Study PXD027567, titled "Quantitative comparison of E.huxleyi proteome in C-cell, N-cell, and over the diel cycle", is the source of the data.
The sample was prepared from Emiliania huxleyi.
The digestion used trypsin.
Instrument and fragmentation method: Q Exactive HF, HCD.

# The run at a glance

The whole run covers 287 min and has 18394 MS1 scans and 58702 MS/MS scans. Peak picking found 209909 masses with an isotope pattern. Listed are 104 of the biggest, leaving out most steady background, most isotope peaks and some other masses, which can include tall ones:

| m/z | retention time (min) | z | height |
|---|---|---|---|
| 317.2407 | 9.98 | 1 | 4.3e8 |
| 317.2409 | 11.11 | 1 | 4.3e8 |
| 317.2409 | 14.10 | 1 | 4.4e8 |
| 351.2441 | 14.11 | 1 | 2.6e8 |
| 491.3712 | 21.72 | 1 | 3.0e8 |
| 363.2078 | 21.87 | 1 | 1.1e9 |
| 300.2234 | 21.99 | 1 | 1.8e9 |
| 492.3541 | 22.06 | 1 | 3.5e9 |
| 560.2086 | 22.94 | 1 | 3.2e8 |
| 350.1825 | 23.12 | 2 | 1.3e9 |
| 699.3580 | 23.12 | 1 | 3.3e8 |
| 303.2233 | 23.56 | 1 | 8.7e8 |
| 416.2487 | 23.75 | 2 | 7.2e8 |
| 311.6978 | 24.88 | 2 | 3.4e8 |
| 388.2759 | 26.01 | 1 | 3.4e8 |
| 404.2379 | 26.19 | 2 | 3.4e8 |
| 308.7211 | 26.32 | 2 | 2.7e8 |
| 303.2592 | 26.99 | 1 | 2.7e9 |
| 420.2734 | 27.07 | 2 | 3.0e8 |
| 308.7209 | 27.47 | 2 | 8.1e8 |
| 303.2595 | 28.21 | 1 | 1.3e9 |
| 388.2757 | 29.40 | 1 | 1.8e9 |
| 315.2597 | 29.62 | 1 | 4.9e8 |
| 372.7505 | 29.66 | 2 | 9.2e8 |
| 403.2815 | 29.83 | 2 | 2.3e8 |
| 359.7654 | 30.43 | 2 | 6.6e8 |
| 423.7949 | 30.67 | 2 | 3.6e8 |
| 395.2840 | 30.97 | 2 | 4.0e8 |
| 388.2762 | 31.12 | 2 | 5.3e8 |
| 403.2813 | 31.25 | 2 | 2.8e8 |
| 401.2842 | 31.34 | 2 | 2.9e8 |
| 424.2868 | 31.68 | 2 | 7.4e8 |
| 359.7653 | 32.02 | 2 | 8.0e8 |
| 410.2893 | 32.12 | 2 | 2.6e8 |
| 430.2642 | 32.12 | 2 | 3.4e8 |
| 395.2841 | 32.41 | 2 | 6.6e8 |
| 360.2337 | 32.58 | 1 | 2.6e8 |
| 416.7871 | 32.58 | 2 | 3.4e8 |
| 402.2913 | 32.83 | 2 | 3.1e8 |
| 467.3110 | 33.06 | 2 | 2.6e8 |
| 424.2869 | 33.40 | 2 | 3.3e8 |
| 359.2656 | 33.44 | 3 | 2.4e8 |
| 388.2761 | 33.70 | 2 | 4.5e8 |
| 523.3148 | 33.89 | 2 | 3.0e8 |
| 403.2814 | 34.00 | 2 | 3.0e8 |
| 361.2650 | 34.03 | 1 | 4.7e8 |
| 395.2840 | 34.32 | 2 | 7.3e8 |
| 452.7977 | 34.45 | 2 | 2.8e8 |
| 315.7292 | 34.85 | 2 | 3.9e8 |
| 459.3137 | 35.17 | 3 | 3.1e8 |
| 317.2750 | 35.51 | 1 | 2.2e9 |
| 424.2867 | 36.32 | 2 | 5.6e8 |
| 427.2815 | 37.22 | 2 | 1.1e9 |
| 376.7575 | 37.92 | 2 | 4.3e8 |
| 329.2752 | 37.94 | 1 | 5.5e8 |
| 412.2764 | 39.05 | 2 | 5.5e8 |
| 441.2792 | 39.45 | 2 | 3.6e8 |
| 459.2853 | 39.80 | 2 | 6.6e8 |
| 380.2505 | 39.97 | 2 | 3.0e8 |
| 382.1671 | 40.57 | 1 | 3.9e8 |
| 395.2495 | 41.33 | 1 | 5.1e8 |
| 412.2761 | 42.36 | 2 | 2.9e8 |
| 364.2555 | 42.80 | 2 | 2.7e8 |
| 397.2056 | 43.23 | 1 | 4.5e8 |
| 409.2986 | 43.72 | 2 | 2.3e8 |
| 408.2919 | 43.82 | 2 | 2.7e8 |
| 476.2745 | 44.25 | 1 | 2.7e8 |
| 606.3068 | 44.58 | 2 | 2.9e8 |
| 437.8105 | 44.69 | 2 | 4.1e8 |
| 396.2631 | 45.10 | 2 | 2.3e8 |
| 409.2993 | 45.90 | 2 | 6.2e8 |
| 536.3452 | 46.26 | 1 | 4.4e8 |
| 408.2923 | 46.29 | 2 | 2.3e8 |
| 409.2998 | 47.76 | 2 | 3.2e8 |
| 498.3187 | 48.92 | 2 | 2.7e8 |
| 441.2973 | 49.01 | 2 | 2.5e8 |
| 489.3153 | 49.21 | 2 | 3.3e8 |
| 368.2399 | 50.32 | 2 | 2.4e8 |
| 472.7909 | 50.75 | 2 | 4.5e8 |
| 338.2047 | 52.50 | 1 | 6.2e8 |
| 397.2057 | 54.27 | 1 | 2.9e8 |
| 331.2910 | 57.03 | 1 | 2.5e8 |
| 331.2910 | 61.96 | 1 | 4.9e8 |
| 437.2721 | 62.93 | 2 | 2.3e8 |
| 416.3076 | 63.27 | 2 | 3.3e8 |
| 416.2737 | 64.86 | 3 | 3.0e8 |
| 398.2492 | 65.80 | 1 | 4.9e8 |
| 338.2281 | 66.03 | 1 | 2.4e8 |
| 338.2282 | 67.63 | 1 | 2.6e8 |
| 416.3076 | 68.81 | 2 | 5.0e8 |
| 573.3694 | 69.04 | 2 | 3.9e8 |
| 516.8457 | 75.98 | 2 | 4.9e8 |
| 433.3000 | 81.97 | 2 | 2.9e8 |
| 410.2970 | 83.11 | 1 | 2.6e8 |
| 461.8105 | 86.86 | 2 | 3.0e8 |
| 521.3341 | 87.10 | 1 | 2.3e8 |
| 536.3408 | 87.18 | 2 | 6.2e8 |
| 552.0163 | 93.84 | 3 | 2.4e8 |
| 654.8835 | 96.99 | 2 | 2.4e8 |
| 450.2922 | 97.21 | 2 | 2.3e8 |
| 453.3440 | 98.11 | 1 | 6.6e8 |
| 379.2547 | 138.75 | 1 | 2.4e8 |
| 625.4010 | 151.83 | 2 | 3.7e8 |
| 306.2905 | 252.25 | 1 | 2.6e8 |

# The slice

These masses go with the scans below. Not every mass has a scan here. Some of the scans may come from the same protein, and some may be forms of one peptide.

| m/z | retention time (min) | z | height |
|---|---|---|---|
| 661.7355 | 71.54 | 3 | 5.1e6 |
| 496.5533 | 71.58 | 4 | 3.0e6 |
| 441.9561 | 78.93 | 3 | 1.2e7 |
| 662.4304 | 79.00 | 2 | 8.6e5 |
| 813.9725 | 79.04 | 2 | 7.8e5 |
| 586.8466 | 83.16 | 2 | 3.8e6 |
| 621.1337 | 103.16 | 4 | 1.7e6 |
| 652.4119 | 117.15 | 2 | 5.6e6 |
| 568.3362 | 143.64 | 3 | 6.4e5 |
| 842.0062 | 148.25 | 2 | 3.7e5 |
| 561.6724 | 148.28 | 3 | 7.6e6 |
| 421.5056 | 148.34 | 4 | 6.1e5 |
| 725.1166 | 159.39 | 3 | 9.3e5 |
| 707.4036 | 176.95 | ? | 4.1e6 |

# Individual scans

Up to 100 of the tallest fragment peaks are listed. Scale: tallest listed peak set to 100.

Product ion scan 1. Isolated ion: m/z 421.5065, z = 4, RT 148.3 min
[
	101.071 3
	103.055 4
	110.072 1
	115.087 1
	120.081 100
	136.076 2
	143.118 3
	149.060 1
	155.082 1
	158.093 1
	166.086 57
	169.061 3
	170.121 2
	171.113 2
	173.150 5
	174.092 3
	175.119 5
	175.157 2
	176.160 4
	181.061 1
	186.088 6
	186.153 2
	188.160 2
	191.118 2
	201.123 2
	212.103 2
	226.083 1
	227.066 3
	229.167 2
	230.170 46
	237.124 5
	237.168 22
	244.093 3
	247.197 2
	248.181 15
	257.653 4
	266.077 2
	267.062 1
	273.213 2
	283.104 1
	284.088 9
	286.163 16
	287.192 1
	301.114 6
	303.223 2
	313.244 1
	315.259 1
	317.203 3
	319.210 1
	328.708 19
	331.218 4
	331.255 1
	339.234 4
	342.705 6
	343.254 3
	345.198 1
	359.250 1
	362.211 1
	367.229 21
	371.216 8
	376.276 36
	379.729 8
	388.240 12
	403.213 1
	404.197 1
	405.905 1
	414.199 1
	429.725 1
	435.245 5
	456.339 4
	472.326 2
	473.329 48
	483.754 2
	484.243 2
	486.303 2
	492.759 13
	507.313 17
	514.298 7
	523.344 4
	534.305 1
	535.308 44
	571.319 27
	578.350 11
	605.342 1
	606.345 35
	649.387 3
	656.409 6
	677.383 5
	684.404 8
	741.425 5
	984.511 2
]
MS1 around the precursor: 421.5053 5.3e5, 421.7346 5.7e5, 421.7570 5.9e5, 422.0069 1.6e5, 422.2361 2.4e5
Suggested sequence: (tmt)-HFGIGQDILPK(tmt) (99%)
From: 60S ribosomal protein L7a (EMIHUDRAFT_223054, R1G2U6)
Peak labels: y1+ 376.276; y2+ 473.329; y2++ 237.168; b1+ 367.229; b2+ 514.298; b2++ 257.653; b3+ 571.319; b3++ 286.163; b4+ 684.404; b4++ 342.705; b5+ 741.425; b5++ 371.216; b6++ 435.245; b7+ 984.511; b7++ 492.759; y1-NH3+ 359.250; b5-H2O++ 362.211; b7-H2O++ 483.754; b7-NH3++ 484.243; a1+ 339.234; a2+ 486.303; a4+ 656.409; internal-GI-CO 143.118; internal-GQ-CO 158.093; internal-GI 171.113; internal-GQ 186.088; internal-QD 244.093; internal-GQD 301.114; internal-IGQD 414.199; imm(Q) 101.071; imm(H) 110.072; imm(F) 120.081; tag ion 230.170

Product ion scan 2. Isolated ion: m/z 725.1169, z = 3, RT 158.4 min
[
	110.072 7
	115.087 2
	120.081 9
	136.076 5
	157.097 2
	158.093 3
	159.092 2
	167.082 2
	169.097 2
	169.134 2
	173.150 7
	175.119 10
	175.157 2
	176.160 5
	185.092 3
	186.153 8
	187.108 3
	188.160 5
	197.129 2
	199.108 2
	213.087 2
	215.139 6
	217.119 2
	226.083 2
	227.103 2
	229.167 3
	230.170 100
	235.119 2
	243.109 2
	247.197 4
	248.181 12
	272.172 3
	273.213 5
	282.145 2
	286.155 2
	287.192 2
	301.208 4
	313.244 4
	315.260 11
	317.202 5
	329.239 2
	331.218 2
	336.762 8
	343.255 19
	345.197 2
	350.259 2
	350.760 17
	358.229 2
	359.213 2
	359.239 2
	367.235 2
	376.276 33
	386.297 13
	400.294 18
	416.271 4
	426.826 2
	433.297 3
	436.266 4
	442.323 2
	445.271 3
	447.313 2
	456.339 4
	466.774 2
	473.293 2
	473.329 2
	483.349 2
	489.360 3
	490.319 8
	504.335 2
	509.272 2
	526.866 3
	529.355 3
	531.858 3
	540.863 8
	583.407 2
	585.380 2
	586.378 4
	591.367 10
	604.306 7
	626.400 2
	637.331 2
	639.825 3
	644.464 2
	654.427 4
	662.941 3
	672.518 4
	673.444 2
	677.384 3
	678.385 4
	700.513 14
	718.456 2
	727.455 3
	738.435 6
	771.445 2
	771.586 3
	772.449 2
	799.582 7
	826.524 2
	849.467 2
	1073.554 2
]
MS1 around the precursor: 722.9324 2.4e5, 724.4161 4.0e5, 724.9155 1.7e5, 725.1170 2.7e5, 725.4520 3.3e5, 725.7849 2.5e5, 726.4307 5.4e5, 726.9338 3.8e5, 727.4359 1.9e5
Suggested sequence: (tmt)-LK(tmt)VPPSINQFTNK(tmt) (99%)
From: 60S ribosomal protein L7a (EMIHUDRAFT_223054, R1G2U6)
Peak labels: y1+ 376.276; y2+ 490.319; y3+ 591.367; y4+ 738.435; b1+ 343.255; b2+ 700.513; b2++ 350.760; b3+ 799.582; b3++ 400.294; b6++ 540.863; b8++ 654.427; b9++ 718.456; y2-NH3+ 473.293; y5-NH3+ 849.467; b6-H2O++ 531.858; a1+ 315.260; a2+ 672.518; a3+ 771.586; internal-PPS 282.145; internal-PPSIN 509.272; internal-PPSINQ 637.331; imm(F) 120.081; tag ion 230.170

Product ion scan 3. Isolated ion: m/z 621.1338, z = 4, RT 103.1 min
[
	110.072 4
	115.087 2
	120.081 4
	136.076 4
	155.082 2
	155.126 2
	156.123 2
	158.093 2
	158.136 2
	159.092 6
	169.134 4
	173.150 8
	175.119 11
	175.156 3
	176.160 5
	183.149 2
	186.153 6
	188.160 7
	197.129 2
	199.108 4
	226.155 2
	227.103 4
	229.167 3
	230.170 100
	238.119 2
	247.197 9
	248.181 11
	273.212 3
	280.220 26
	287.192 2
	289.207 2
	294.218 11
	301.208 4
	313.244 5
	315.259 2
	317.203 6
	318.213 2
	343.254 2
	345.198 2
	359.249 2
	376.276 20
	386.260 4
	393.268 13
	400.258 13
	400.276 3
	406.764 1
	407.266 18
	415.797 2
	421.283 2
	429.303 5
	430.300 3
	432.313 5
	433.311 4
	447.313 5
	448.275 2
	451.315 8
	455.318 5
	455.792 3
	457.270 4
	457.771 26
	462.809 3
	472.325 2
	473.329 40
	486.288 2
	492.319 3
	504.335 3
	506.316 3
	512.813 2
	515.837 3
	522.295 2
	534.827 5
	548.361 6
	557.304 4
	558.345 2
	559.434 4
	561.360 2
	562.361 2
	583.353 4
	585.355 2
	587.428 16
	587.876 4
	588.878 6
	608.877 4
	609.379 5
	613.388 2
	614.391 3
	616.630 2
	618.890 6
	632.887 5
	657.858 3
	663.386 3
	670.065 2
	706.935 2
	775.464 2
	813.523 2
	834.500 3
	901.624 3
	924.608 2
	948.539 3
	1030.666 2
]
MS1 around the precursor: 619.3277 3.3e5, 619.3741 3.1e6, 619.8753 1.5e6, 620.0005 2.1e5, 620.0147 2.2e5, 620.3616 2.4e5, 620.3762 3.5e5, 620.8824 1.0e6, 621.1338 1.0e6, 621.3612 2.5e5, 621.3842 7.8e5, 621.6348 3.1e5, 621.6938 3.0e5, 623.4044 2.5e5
Suggested sequence: (tmt)-K(tmt)PEPTGPVWEAK(tmt)PK(tmt) picked at isotope +1 (99%)
From: 60S ribosomal protein L7a (EMIHUDRAFT_223054, R1G2U6)
Peak labels: y1+ 376.276; y2+ 473.329; y3++ 415.797; y4+ 901.624; y4++ 451.315; y5+ 1030.666; y5++ 515.837; y6++ 608.877; y8++ 706.935; y11++ 834.500; b1+ 587.428; b1++ 294.218; b3+ 813.523; b3++ 407.266; b4++ 455.792; b5++ 506.316; b6++ 534.827; b7++ 583.353; b8++ 632.887; b12+++ 670.065; y1-NH3+ 359.249; y2-H2O+ 455.318; a1+ 559.434; precursor-NH3++++ 616.630; internal-EAK(tmt) 558.345; imm(W) 159.092; tag ion 230.170; y6++ isotope 609.379

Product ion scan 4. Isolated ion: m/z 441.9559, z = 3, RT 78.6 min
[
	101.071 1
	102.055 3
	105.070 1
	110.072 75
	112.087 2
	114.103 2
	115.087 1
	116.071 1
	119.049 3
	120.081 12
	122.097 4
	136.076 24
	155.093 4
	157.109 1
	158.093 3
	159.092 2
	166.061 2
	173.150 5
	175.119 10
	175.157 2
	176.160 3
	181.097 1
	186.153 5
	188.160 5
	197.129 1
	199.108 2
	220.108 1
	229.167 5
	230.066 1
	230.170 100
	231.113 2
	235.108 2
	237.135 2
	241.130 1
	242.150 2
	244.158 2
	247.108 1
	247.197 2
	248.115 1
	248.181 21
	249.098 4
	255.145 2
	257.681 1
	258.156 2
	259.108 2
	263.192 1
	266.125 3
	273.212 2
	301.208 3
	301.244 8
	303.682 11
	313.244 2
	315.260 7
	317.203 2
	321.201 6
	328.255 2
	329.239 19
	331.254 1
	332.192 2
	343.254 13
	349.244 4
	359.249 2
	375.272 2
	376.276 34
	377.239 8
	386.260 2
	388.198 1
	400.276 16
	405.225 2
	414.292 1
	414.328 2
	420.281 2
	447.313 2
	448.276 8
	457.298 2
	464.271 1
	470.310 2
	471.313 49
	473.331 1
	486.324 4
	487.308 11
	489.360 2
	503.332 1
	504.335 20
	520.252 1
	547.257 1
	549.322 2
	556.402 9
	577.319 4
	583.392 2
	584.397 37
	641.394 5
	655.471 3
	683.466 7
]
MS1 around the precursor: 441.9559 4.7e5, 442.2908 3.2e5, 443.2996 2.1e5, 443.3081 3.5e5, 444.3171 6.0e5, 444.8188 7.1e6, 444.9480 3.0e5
Suggested sequence: (tmt)-IGALVHQK(tmt) (99%)
From: 60S ribosomal protein L7a (EMIHUDRAFT_223054, R1G2U6)
Peak labels: y1+ 376.276; y2+ 504.335; y3+ 641.394; y3++ 321.201; b1+ 343.254; b2+ 400.276; b3+ 471.313; b4+ 584.397; b5+ 683.466; y1-NH3+ 359.249; y2-H2O+ 486.324; y2-NH3+ 487.308; y2-NH3++ 244.158; a1+ 315.260; a4+ 556.402; a5+ 655.471; internal-VH 237.135; internal-GAL 242.150; internal-HQ 266.125; imm(Q) 101.071; imm(H) 110.072; tag ion 230.170

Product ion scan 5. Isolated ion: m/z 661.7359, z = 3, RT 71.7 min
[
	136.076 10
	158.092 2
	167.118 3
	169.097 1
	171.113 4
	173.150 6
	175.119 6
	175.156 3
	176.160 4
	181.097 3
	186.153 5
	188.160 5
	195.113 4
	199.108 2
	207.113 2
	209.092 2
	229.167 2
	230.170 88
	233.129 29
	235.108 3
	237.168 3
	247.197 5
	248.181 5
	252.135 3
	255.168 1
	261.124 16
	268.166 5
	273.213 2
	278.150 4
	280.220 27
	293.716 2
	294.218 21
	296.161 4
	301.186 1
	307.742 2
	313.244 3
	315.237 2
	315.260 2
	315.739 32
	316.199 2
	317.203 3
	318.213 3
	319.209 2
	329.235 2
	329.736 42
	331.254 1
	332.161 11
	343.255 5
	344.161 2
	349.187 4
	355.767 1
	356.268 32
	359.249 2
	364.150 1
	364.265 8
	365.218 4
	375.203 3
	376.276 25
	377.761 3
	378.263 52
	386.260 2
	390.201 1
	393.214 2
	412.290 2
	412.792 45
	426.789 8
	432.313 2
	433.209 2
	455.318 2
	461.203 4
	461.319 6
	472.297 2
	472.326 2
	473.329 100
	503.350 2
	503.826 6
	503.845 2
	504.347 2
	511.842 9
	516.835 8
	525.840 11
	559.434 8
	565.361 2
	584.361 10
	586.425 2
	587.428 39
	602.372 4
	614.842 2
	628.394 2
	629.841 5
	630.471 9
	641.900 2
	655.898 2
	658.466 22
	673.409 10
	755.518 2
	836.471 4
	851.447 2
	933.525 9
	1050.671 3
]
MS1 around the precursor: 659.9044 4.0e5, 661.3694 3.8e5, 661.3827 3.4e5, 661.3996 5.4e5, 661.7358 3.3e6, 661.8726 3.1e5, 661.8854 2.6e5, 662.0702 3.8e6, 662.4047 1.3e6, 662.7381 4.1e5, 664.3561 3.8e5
Suggested sequence: (tmt)-K(tmt)APPPTPYAEPK(tmt) (99%)
From: 60S ribosomal protein L7a (EMIHUDRAFT_223054, R1G2U6)
Peak labels: y1+ 376.276; y2+ 473.329; y2++ 237.168; y3+ 602.372; y4+ 673.409; y5+ 836.471; y6+ 933.525; y9++ 614.842; b1+ 587.428; b1++ 294.218; b2+ 658.466; b2++ 329.736; b3+ 755.518; b3++ 378.263; b4++ 426.789; b6+ 1050.671; b6++ 525.840; b8++ 655.898; y1-NH3+ 359.249; y2-H2O+ 455.318; y3-H2O+ 584.361; b6-H2O++ 516.835; b7-H2O++ 565.361; a1+ 559.434; a2+ 630.471; internal-PP-CO 167.118; internal-AP 169.097; internal-PT-CO 171.113; internal-PT-H2O 181.097; internal-PP 195.113; internal-PT 199.108; internal-YA-CO 207.113; internal-PY-CO 233.129; internal-YA 235.108; internal-PY 261.124; internal-PPT-H2O 278.150; internal-PPT 296.161; internal-PYA 332.161; internal-YAE 364.150; internal-PPPT 393.214; internal-TPYA 433.209; internal-PYAE 461.203; imm(Y) 136.076; tag ion 230.170

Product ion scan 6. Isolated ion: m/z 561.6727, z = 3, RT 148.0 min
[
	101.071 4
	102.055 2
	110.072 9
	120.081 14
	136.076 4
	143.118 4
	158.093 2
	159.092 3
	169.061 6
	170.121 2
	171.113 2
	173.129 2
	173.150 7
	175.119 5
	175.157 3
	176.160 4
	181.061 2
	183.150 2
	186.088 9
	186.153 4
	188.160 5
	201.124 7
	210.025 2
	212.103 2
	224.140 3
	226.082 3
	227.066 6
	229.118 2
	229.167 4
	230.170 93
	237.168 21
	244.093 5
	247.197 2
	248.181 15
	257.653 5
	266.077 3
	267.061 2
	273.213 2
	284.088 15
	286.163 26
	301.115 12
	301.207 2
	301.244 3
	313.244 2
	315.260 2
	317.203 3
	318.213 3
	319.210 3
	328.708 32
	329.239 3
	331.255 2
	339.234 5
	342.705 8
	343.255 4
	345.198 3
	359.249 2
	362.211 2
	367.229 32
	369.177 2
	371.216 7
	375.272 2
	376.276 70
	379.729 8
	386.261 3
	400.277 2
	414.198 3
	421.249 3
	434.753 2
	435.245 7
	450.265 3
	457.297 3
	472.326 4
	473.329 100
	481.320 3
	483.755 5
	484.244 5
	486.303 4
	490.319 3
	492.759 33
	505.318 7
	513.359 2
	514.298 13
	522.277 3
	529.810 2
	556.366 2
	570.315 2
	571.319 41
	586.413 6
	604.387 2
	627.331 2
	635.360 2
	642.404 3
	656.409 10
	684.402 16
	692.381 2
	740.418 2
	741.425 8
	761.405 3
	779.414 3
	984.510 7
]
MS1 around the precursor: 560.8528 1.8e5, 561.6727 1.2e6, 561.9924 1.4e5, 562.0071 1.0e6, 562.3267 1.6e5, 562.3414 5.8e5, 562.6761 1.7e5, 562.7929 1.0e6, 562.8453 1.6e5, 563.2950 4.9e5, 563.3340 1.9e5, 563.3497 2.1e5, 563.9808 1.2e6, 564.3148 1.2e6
The same neutral mass as scan 1, in a different charge state and at about the same time. Shared peaks include scan 1's b5+, b5++, b6++, b7+, b7++, y1+, y2+ and y2++.
Suggested sequence: (tmt)-HFGIGQDILPK(tmt) (99%)
From: 60S ribosomal protein L7a (EMIHUDRAFT_223054, R1G2U6)
Peak labels: y1+ 376.276; y2+ 473.329; y2++ 237.168; y3+ 586.413; b1+ 367.229; b2+ 514.298; b2++ 257.653; b3+ 571.319; b3++ 286.163; b4+ 684.402; b4++ 342.705; b5+ 741.425; b5++ 371.216; b6++ 435.245; b7+ 984.510; b7++ 492.759; y1-NH3+ 359.249; b5-H2O++ 362.211; b7-H2O++ 483.755; b7-NH3++ 484.244; a1+ 339.234; a2+ 486.303; a4+ 656.409; internal-GI-CO 143.118; internal-GQ-CO 158.093; internal-GI 171.113; internal-GQ 186.088; internal-DI-CO 201.124; internal-DI 229.118; internal-QD 244.093; internal-GQD 301.115; internal-IGQD 414.198; imm(Q) 101.071; imm(H) 110.072; imm(F) 120.081; tag ion 230.170

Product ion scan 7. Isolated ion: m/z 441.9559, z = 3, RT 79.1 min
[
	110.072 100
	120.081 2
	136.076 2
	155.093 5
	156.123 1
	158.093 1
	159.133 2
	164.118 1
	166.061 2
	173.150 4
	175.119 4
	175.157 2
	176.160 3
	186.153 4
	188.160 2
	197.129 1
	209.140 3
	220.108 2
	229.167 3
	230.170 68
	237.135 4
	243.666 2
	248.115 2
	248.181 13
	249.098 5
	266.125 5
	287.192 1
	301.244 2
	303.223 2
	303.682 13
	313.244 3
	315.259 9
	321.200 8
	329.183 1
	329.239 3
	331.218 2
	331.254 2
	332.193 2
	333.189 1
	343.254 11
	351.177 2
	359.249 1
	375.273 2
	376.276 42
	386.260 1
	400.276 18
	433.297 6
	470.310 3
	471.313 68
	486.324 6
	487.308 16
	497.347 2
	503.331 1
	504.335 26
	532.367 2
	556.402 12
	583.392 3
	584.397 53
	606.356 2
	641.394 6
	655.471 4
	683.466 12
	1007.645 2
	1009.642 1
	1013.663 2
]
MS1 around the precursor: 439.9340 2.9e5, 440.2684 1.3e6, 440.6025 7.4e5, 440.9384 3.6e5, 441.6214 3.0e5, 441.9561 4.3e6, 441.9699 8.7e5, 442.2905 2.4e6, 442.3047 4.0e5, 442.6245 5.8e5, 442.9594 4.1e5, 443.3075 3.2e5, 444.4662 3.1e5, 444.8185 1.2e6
Same precursor as scan 4. Recurring here: that scan's b2+, b3+, b4+, b5+, y1+, y2+, y3+ and y3++.
Suggested sequence: (tmt)-IGALVHQK(tmt) (99%)
From: 60S ribosomal protein L7a (EMIHUDRAFT_223054, R1G2U6)
Peak labels: y1+ 376.276; y2+ 504.335; y3+ 641.394; y3++ 321.200; b1+ 343.254; b2+ 400.276; b3+ 471.313; b4+ 584.397; b5+ 683.466; y1-NH3+ 359.249; y2-H2O+ 486.324; y2-NH3+ 487.308; a1+ 315.259; a4+ 556.402; a5+ 655.471; internal-VH-CO 209.140; internal-VH 237.135; internal-HQ 266.125; imm(H) 110.072; tag ion 230.170

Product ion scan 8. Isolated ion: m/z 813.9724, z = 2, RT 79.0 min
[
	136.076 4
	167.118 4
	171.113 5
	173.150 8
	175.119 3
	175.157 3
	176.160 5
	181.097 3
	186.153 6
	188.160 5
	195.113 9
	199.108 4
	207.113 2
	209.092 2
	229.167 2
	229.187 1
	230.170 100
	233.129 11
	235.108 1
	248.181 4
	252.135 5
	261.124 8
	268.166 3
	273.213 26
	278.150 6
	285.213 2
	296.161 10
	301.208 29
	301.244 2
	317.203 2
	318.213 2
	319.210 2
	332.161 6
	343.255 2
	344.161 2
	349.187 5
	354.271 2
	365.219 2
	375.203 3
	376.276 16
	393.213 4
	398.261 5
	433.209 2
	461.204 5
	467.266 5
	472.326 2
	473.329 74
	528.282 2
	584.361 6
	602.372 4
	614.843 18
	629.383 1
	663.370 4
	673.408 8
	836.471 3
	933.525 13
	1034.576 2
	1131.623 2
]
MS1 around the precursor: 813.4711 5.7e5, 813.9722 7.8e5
Suggested sequence: (tmt)-APPPTPYAEPK(tmt) picked at isotope +1 (99%)
From: 60S ribosomal protein L7a (EMIHUDRAFT_223054, R1G2U6)
Peak labels: y1+ 376.276; y2+ 473.329; y3+ 602.372; y4+ 673.408; y5+ 836.471; y6+ 933.525; y6++ 467.266; y7+ 1034.576; y8+ 1131.623; y9++ 614.843; y10++ 663.370; b1+ 301.208; b2+ 398.261; y3-H2O+ 584.361; a1+ 273.213; internal-PP-CO 167.118; internal-PT-CO 171.113; internal-PT-H2O 181.097; internal-PP 195.113; internal-PT 199.108; internal-YA-CO 207.113; internal-PY-CO 233.129; internal-YA 235.108; internal-PY 261.124; internal-PPT-H2O 278.150; internal-PPT 296.161; internal-PYA 332.161; internal-PPPT 393.213; internal-TPYA 433.209; internal-PYAE 461.204; imm(Y) 136.076; tag ion 230.170

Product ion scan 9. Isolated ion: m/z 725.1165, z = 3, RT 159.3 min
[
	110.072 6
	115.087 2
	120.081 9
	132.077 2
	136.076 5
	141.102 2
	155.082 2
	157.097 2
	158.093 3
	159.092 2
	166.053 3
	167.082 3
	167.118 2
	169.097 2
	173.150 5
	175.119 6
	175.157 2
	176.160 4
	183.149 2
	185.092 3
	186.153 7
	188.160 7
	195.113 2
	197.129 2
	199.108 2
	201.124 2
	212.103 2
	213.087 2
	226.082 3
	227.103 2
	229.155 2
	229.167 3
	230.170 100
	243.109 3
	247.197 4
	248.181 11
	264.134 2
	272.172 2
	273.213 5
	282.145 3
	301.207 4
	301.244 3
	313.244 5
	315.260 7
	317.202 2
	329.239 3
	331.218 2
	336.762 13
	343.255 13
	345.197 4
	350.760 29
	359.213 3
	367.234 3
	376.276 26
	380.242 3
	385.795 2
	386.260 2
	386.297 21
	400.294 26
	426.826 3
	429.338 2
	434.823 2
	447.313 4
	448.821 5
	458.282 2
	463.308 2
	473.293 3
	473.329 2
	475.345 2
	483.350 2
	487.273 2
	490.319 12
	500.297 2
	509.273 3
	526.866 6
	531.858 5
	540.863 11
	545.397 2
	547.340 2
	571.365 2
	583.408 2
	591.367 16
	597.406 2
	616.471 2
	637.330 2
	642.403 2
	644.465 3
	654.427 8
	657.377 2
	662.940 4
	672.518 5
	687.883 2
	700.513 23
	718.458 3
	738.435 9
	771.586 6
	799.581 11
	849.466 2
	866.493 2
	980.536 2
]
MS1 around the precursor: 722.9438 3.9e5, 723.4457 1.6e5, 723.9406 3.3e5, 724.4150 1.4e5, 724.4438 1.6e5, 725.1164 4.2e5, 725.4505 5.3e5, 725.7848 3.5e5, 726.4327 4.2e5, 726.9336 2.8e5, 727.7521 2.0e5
The same precursor as scan 2. Shared peaks include scan 2's b3++, b6++, b8++, b9++, y1+, y2+, y3+ and y4+.
Suggested sequence: (tmt)-LK(tmt)VPPSINQFTNK(tmt) (99%)
From: 60S ribosomal protein L7a (EMIHUDRAFT_223054, R1G2U6)
Peak labels: y1+ 376.276; y2+ 490.319; y3+ 591.367; y4+ 738.435; y5+ 866.493; y6+ 980.536; y10++ 687.883; b1+ 343.255; b2+ 700.513; b2++ 350.760; b3+ 799.581; b3++ 400.294; b4++ 448.821; b6++ 540.863; b7++ 597.406; b8++ 654.427; b9++ 718.458; y2-NH3+ 473.293; y5-NH3+ 849.466; b6-H2O++ 531.858; a1+ 315.260; a2+ 672.518; a3+ 771.586; internal-PS-CO 157.097; internal-PS-H2O 167.082; internal-PP-CO 167.118; internal-PS 185.092; internal-PP 195.113; internal-VP 197.129; internal-SI 201.124; internal-NQ 243.109; internal-PPS-H2O 264.134; internal-PPS 282.145; internal-PPSIN 509.273; internal-PPSINQ 637.330; imm(F) 120.081; tag ion 230.170

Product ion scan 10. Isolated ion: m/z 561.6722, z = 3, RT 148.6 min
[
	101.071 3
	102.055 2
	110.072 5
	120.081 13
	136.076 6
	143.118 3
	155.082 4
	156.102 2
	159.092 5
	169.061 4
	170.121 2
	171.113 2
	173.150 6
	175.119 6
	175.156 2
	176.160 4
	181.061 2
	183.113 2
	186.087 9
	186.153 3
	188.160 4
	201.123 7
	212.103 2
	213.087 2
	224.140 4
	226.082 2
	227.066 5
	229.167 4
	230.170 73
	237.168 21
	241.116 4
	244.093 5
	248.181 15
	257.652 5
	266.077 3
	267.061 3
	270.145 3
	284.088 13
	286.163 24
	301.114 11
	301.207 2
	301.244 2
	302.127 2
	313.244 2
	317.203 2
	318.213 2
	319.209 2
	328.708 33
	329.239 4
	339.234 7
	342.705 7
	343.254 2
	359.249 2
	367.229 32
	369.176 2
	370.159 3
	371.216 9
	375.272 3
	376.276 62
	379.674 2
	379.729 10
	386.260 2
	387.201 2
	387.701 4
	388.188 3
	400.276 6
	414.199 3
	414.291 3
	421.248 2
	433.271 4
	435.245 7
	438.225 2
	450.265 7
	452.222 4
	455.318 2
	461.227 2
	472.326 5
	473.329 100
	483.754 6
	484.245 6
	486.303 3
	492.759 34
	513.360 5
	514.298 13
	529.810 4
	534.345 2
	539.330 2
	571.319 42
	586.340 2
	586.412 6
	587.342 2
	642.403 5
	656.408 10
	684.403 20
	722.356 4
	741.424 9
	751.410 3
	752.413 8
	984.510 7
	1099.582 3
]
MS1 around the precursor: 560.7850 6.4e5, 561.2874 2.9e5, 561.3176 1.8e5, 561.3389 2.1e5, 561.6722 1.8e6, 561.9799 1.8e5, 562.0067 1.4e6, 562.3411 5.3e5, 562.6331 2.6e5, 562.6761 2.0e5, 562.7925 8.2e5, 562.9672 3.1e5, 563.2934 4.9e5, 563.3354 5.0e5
Same precursor as scan 6. The peaks in common include that scan's b5++, b6++, b7+, b7++, y1+, y2+, y2++ and y3+.
Suggested sequence: (tmt)-HFGIGQDILPK(tmt) (99%)
From: 60S ribosomal protein L7a (EMIHUDRAFT_223054, R1G2U6)
Peak labels: y1+ 376.276; y2+ 473.329; y2++ 237.168; y3+ 586.412; b1+ 367.229; b2+ 514.298; b2++ 257.652; b3+ 571.319; b3++ 286.163; b4+ 684.403; b4++ 342.705; b5+ 741.424; b5++ 371.216; b6++ 435.245; b7+ 984.510; b7++ 492.759; y1-NH3+ 359.249; y2-H2O+ 455.318; b7-H2O++ 483.754; b7-NH3++ 484.245; a1+ 339.234; a2+ 486.303; a4+ 656.408; internal-GI-CO 143.118; internal-GI 171.113; internal-GQ 186.087; internal-QD 244.093; internal-GQD 301.114; internal-IGQD 414.199; imm(Q) 101.071; imm(H) 110.072; imm(F) 120.081; tag ion 230.170

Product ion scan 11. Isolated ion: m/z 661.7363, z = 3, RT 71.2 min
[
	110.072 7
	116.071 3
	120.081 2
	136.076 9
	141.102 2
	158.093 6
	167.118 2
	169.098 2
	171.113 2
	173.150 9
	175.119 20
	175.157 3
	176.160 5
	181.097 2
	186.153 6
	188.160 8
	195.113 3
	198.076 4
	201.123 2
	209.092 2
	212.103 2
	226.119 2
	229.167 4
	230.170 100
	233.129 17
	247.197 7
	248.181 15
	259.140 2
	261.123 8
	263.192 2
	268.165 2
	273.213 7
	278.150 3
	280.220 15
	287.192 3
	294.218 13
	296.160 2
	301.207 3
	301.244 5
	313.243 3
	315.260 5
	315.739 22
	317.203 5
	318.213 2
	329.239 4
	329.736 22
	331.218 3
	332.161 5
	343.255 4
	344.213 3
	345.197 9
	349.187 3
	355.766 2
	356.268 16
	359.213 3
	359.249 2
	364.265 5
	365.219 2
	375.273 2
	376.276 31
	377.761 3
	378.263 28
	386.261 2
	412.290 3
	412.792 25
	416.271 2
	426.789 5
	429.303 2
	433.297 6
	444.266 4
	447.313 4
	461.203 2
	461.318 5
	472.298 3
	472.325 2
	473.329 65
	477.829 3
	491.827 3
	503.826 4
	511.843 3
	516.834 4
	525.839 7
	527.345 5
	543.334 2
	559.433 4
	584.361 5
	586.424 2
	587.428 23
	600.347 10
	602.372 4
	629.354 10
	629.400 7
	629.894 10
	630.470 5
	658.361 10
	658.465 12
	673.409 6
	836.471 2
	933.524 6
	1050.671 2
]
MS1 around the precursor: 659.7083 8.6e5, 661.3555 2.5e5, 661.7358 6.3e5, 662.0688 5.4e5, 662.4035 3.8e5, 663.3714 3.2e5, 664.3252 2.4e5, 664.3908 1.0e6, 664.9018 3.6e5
The same precursor as scan 5. Shared peaks include that scan's b6+, b6++, y1+, y2+, y3+, y4+, y5+ and y6+.
Suggested sequence: (tmt)-K(tmt)APPPTPYAEPK(tmt) (99%)
From: 60S ribosomal protein L7a (EMIHUDRAFT_223054, R1G2U6)
Peak labels: y1+ 376.276; y2+ 473.329; y3+ 602.372; y4+ 673.409; y5+ 836.471; y6+ 933.524; b1+ 587.428; b1++ 294.218; b2+ 658.465; b2++ 329.736; b3++ 378.263; b4++ 426.789; b6+ 1050.671; b6++ 525.839; y1-NH3+ 359.249; y3-H2O+ 584.361; b6-H2O++ 516.834; a1+ 559.433; a2+ 630.470; internal-PPT-H2O 278.150; internal-PPT 296.160; internal-PYA 332.161; internal-PYAE 461.203; imm(Y) 136.076; tag ion 230.170

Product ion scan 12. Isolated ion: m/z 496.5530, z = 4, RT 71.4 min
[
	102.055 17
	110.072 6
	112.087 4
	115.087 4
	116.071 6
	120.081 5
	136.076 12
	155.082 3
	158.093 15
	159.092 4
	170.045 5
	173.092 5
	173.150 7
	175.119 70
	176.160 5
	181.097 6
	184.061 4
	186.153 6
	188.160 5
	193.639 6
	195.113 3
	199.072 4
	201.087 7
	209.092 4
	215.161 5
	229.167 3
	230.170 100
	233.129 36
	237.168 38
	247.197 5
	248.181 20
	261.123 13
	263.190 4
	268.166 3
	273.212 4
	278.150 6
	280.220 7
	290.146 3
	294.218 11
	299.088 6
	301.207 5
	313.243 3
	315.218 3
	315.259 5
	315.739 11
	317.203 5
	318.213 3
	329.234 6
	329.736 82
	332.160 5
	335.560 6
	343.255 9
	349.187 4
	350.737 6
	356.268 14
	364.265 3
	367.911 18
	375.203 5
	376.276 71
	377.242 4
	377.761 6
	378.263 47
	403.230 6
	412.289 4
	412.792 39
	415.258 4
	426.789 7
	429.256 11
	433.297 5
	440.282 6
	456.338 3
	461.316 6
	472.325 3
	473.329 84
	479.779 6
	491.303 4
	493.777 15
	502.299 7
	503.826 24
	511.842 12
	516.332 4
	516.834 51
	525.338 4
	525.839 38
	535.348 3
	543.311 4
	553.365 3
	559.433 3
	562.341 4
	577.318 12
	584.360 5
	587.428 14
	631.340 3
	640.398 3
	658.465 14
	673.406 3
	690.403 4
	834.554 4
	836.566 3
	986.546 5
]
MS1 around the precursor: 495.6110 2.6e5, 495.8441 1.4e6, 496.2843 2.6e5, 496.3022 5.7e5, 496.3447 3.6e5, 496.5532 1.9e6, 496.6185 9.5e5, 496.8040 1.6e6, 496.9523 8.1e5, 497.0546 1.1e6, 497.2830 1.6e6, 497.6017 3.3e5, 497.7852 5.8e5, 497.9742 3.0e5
Same neutral mass as scan 5, in a different charge state and at about the same time. The peaks in common include scan 5's b2++, b3++, b4++, b6++, y1+, y2+, y2++ and y4+.
Suggested sequence: (tmt)-K(tmt)APPPTPYAEPK(tmt) (99%)
From: 60S ribosomal protein L7a (EMIHUDRAFT_223054, R1G2U6)
Peak labels: y1+ 376.276; y2+ 473.329; y2++ 237.168; y4+ 673.406; b1+ 587.428; b1++ 294.218; b2+ 658.465; b2++ 329.736; b3++ 378.263; b4++ 426.789; b6++ 525.839; y3-H2O+ 584.360; b4-H2O+ 834.554; b6-H2O++ 516.834; a1+ 559.433; internal-PYA 332.160; imm(E) 102.055; imm(Y) 136.076; tag ion 230.170

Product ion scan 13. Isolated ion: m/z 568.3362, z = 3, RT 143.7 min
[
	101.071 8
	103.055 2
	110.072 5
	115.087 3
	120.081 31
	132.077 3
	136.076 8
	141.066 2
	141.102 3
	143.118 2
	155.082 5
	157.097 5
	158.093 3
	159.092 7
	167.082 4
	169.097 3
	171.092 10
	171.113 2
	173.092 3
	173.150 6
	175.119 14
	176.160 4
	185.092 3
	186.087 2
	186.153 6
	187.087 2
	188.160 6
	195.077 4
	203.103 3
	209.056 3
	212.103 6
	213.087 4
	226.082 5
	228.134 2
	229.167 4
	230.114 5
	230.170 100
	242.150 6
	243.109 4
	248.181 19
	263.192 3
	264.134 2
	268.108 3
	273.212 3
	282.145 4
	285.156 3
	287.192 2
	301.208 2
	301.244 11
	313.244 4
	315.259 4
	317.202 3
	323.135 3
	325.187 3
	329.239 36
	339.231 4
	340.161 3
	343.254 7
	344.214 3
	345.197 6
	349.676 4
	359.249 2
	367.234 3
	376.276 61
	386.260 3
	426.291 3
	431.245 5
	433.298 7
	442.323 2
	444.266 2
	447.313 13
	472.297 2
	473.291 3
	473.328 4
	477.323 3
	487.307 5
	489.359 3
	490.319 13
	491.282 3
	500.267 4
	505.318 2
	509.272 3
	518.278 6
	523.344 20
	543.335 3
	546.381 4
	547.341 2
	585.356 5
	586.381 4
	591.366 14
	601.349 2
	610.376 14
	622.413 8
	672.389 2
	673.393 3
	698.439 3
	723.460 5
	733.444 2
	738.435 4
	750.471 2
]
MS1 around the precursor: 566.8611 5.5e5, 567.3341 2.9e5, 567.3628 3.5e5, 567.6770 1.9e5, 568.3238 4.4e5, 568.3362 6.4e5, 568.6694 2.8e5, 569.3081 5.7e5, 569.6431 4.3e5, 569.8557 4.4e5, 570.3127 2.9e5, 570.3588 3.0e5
Compared with scan 9, this peptide measures about 470.34 Da lighter. Recurring here: that scan's y1+, y2+, y3+ and y4+. Shifted by that mass: that scan's b3+ to 329.239 (b1+ here).
Suggested sequence: (tmt)-VPPSINQFTNK(tmt) (98%)
From: 60S ribosomal protein L7a (EMIHUDRAFT_223054, R1G2U6)
Peak labels: y1+ 376.276; y2+ 490.319; y3+ 591.366; y4+ 738.435; b1+ 329.239; b2+ 426.291; b3+ 523.344; b4+ 610.376; b5+ 723.460; y1-NH3+ 359.249; y2-NH3+ 473.291; a1+ 301.244; internal-PPS-H2O 264.134; internal-PPS 282.145; internal-PPSIN 509.272; imm(Q) 101.071; imm(F) 120.081; tag ion 230.170

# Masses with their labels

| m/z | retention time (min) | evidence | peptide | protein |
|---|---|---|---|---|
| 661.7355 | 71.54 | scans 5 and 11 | (tmt)-K(tmt)APPPTPYAEPK(tmt) | 60S ribosomal protein L7a (R1G2U6) |
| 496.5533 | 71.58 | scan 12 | (tmt)-K(tmt)APPPTPYAEPK(tmt) | 60S ribosomal protein L7a (R1G2U6) |
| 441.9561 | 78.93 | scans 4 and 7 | (tmt)-IGALVHQK(tmt) | 60S ribosomal protein L7a (R1G2U6) |
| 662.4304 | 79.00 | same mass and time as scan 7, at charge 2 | (tmt)-IGALVHQK(tmt) | 60S ribosomal protein L7a (R1G2U6) |
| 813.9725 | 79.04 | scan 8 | (tmt)-APPPTPYAEPK(tmt) picked at isotope +1 | 60S ribosomal protein L7a (R1G2U6) |
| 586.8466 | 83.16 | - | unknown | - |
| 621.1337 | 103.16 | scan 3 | (tmt)-K(tmt)PEPTGPVWEAK(tmt)PK(tmt) picked at isotope +1 | 60S ribosomal protein L7a (R1G2U6) |
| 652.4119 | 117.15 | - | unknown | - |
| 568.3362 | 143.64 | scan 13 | (tmt)-VPPSINQFTNK(tmt) | 60S ribosomal protein L7a (R1G2U6) |
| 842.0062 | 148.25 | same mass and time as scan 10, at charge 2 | (tmt)-HFGIGQDILPK(tmt) | 60S ribosomal protein L7a (R1G2U6) |
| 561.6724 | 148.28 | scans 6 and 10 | (tmt)-HFGIGQDILPK(tmt) | 60S ribosomal protein L7a (R1G2U6) |
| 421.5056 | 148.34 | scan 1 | (tmt)-HFGIGQDILPK(tmt) | 60S ribosomal protein L7a (R1G2U6) |
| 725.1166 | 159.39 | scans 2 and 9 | (tmt)-LK(tmt)VPPSINQFTNK(tmt) | 60S ribosomal protein L7a (R1G2U6) |
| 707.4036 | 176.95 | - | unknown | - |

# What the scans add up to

- Scans 1, 2, 3, 4, 5, 6, 7, 8, 9, 10, 11, 12 and 13: 7 peptides of 60S ribosomal protein L7a (EMIHUDRAFT_223054, R1G2U6). These scans cover residues 9-20, 23-47, 73-85 and 183-190 of its 322 residues.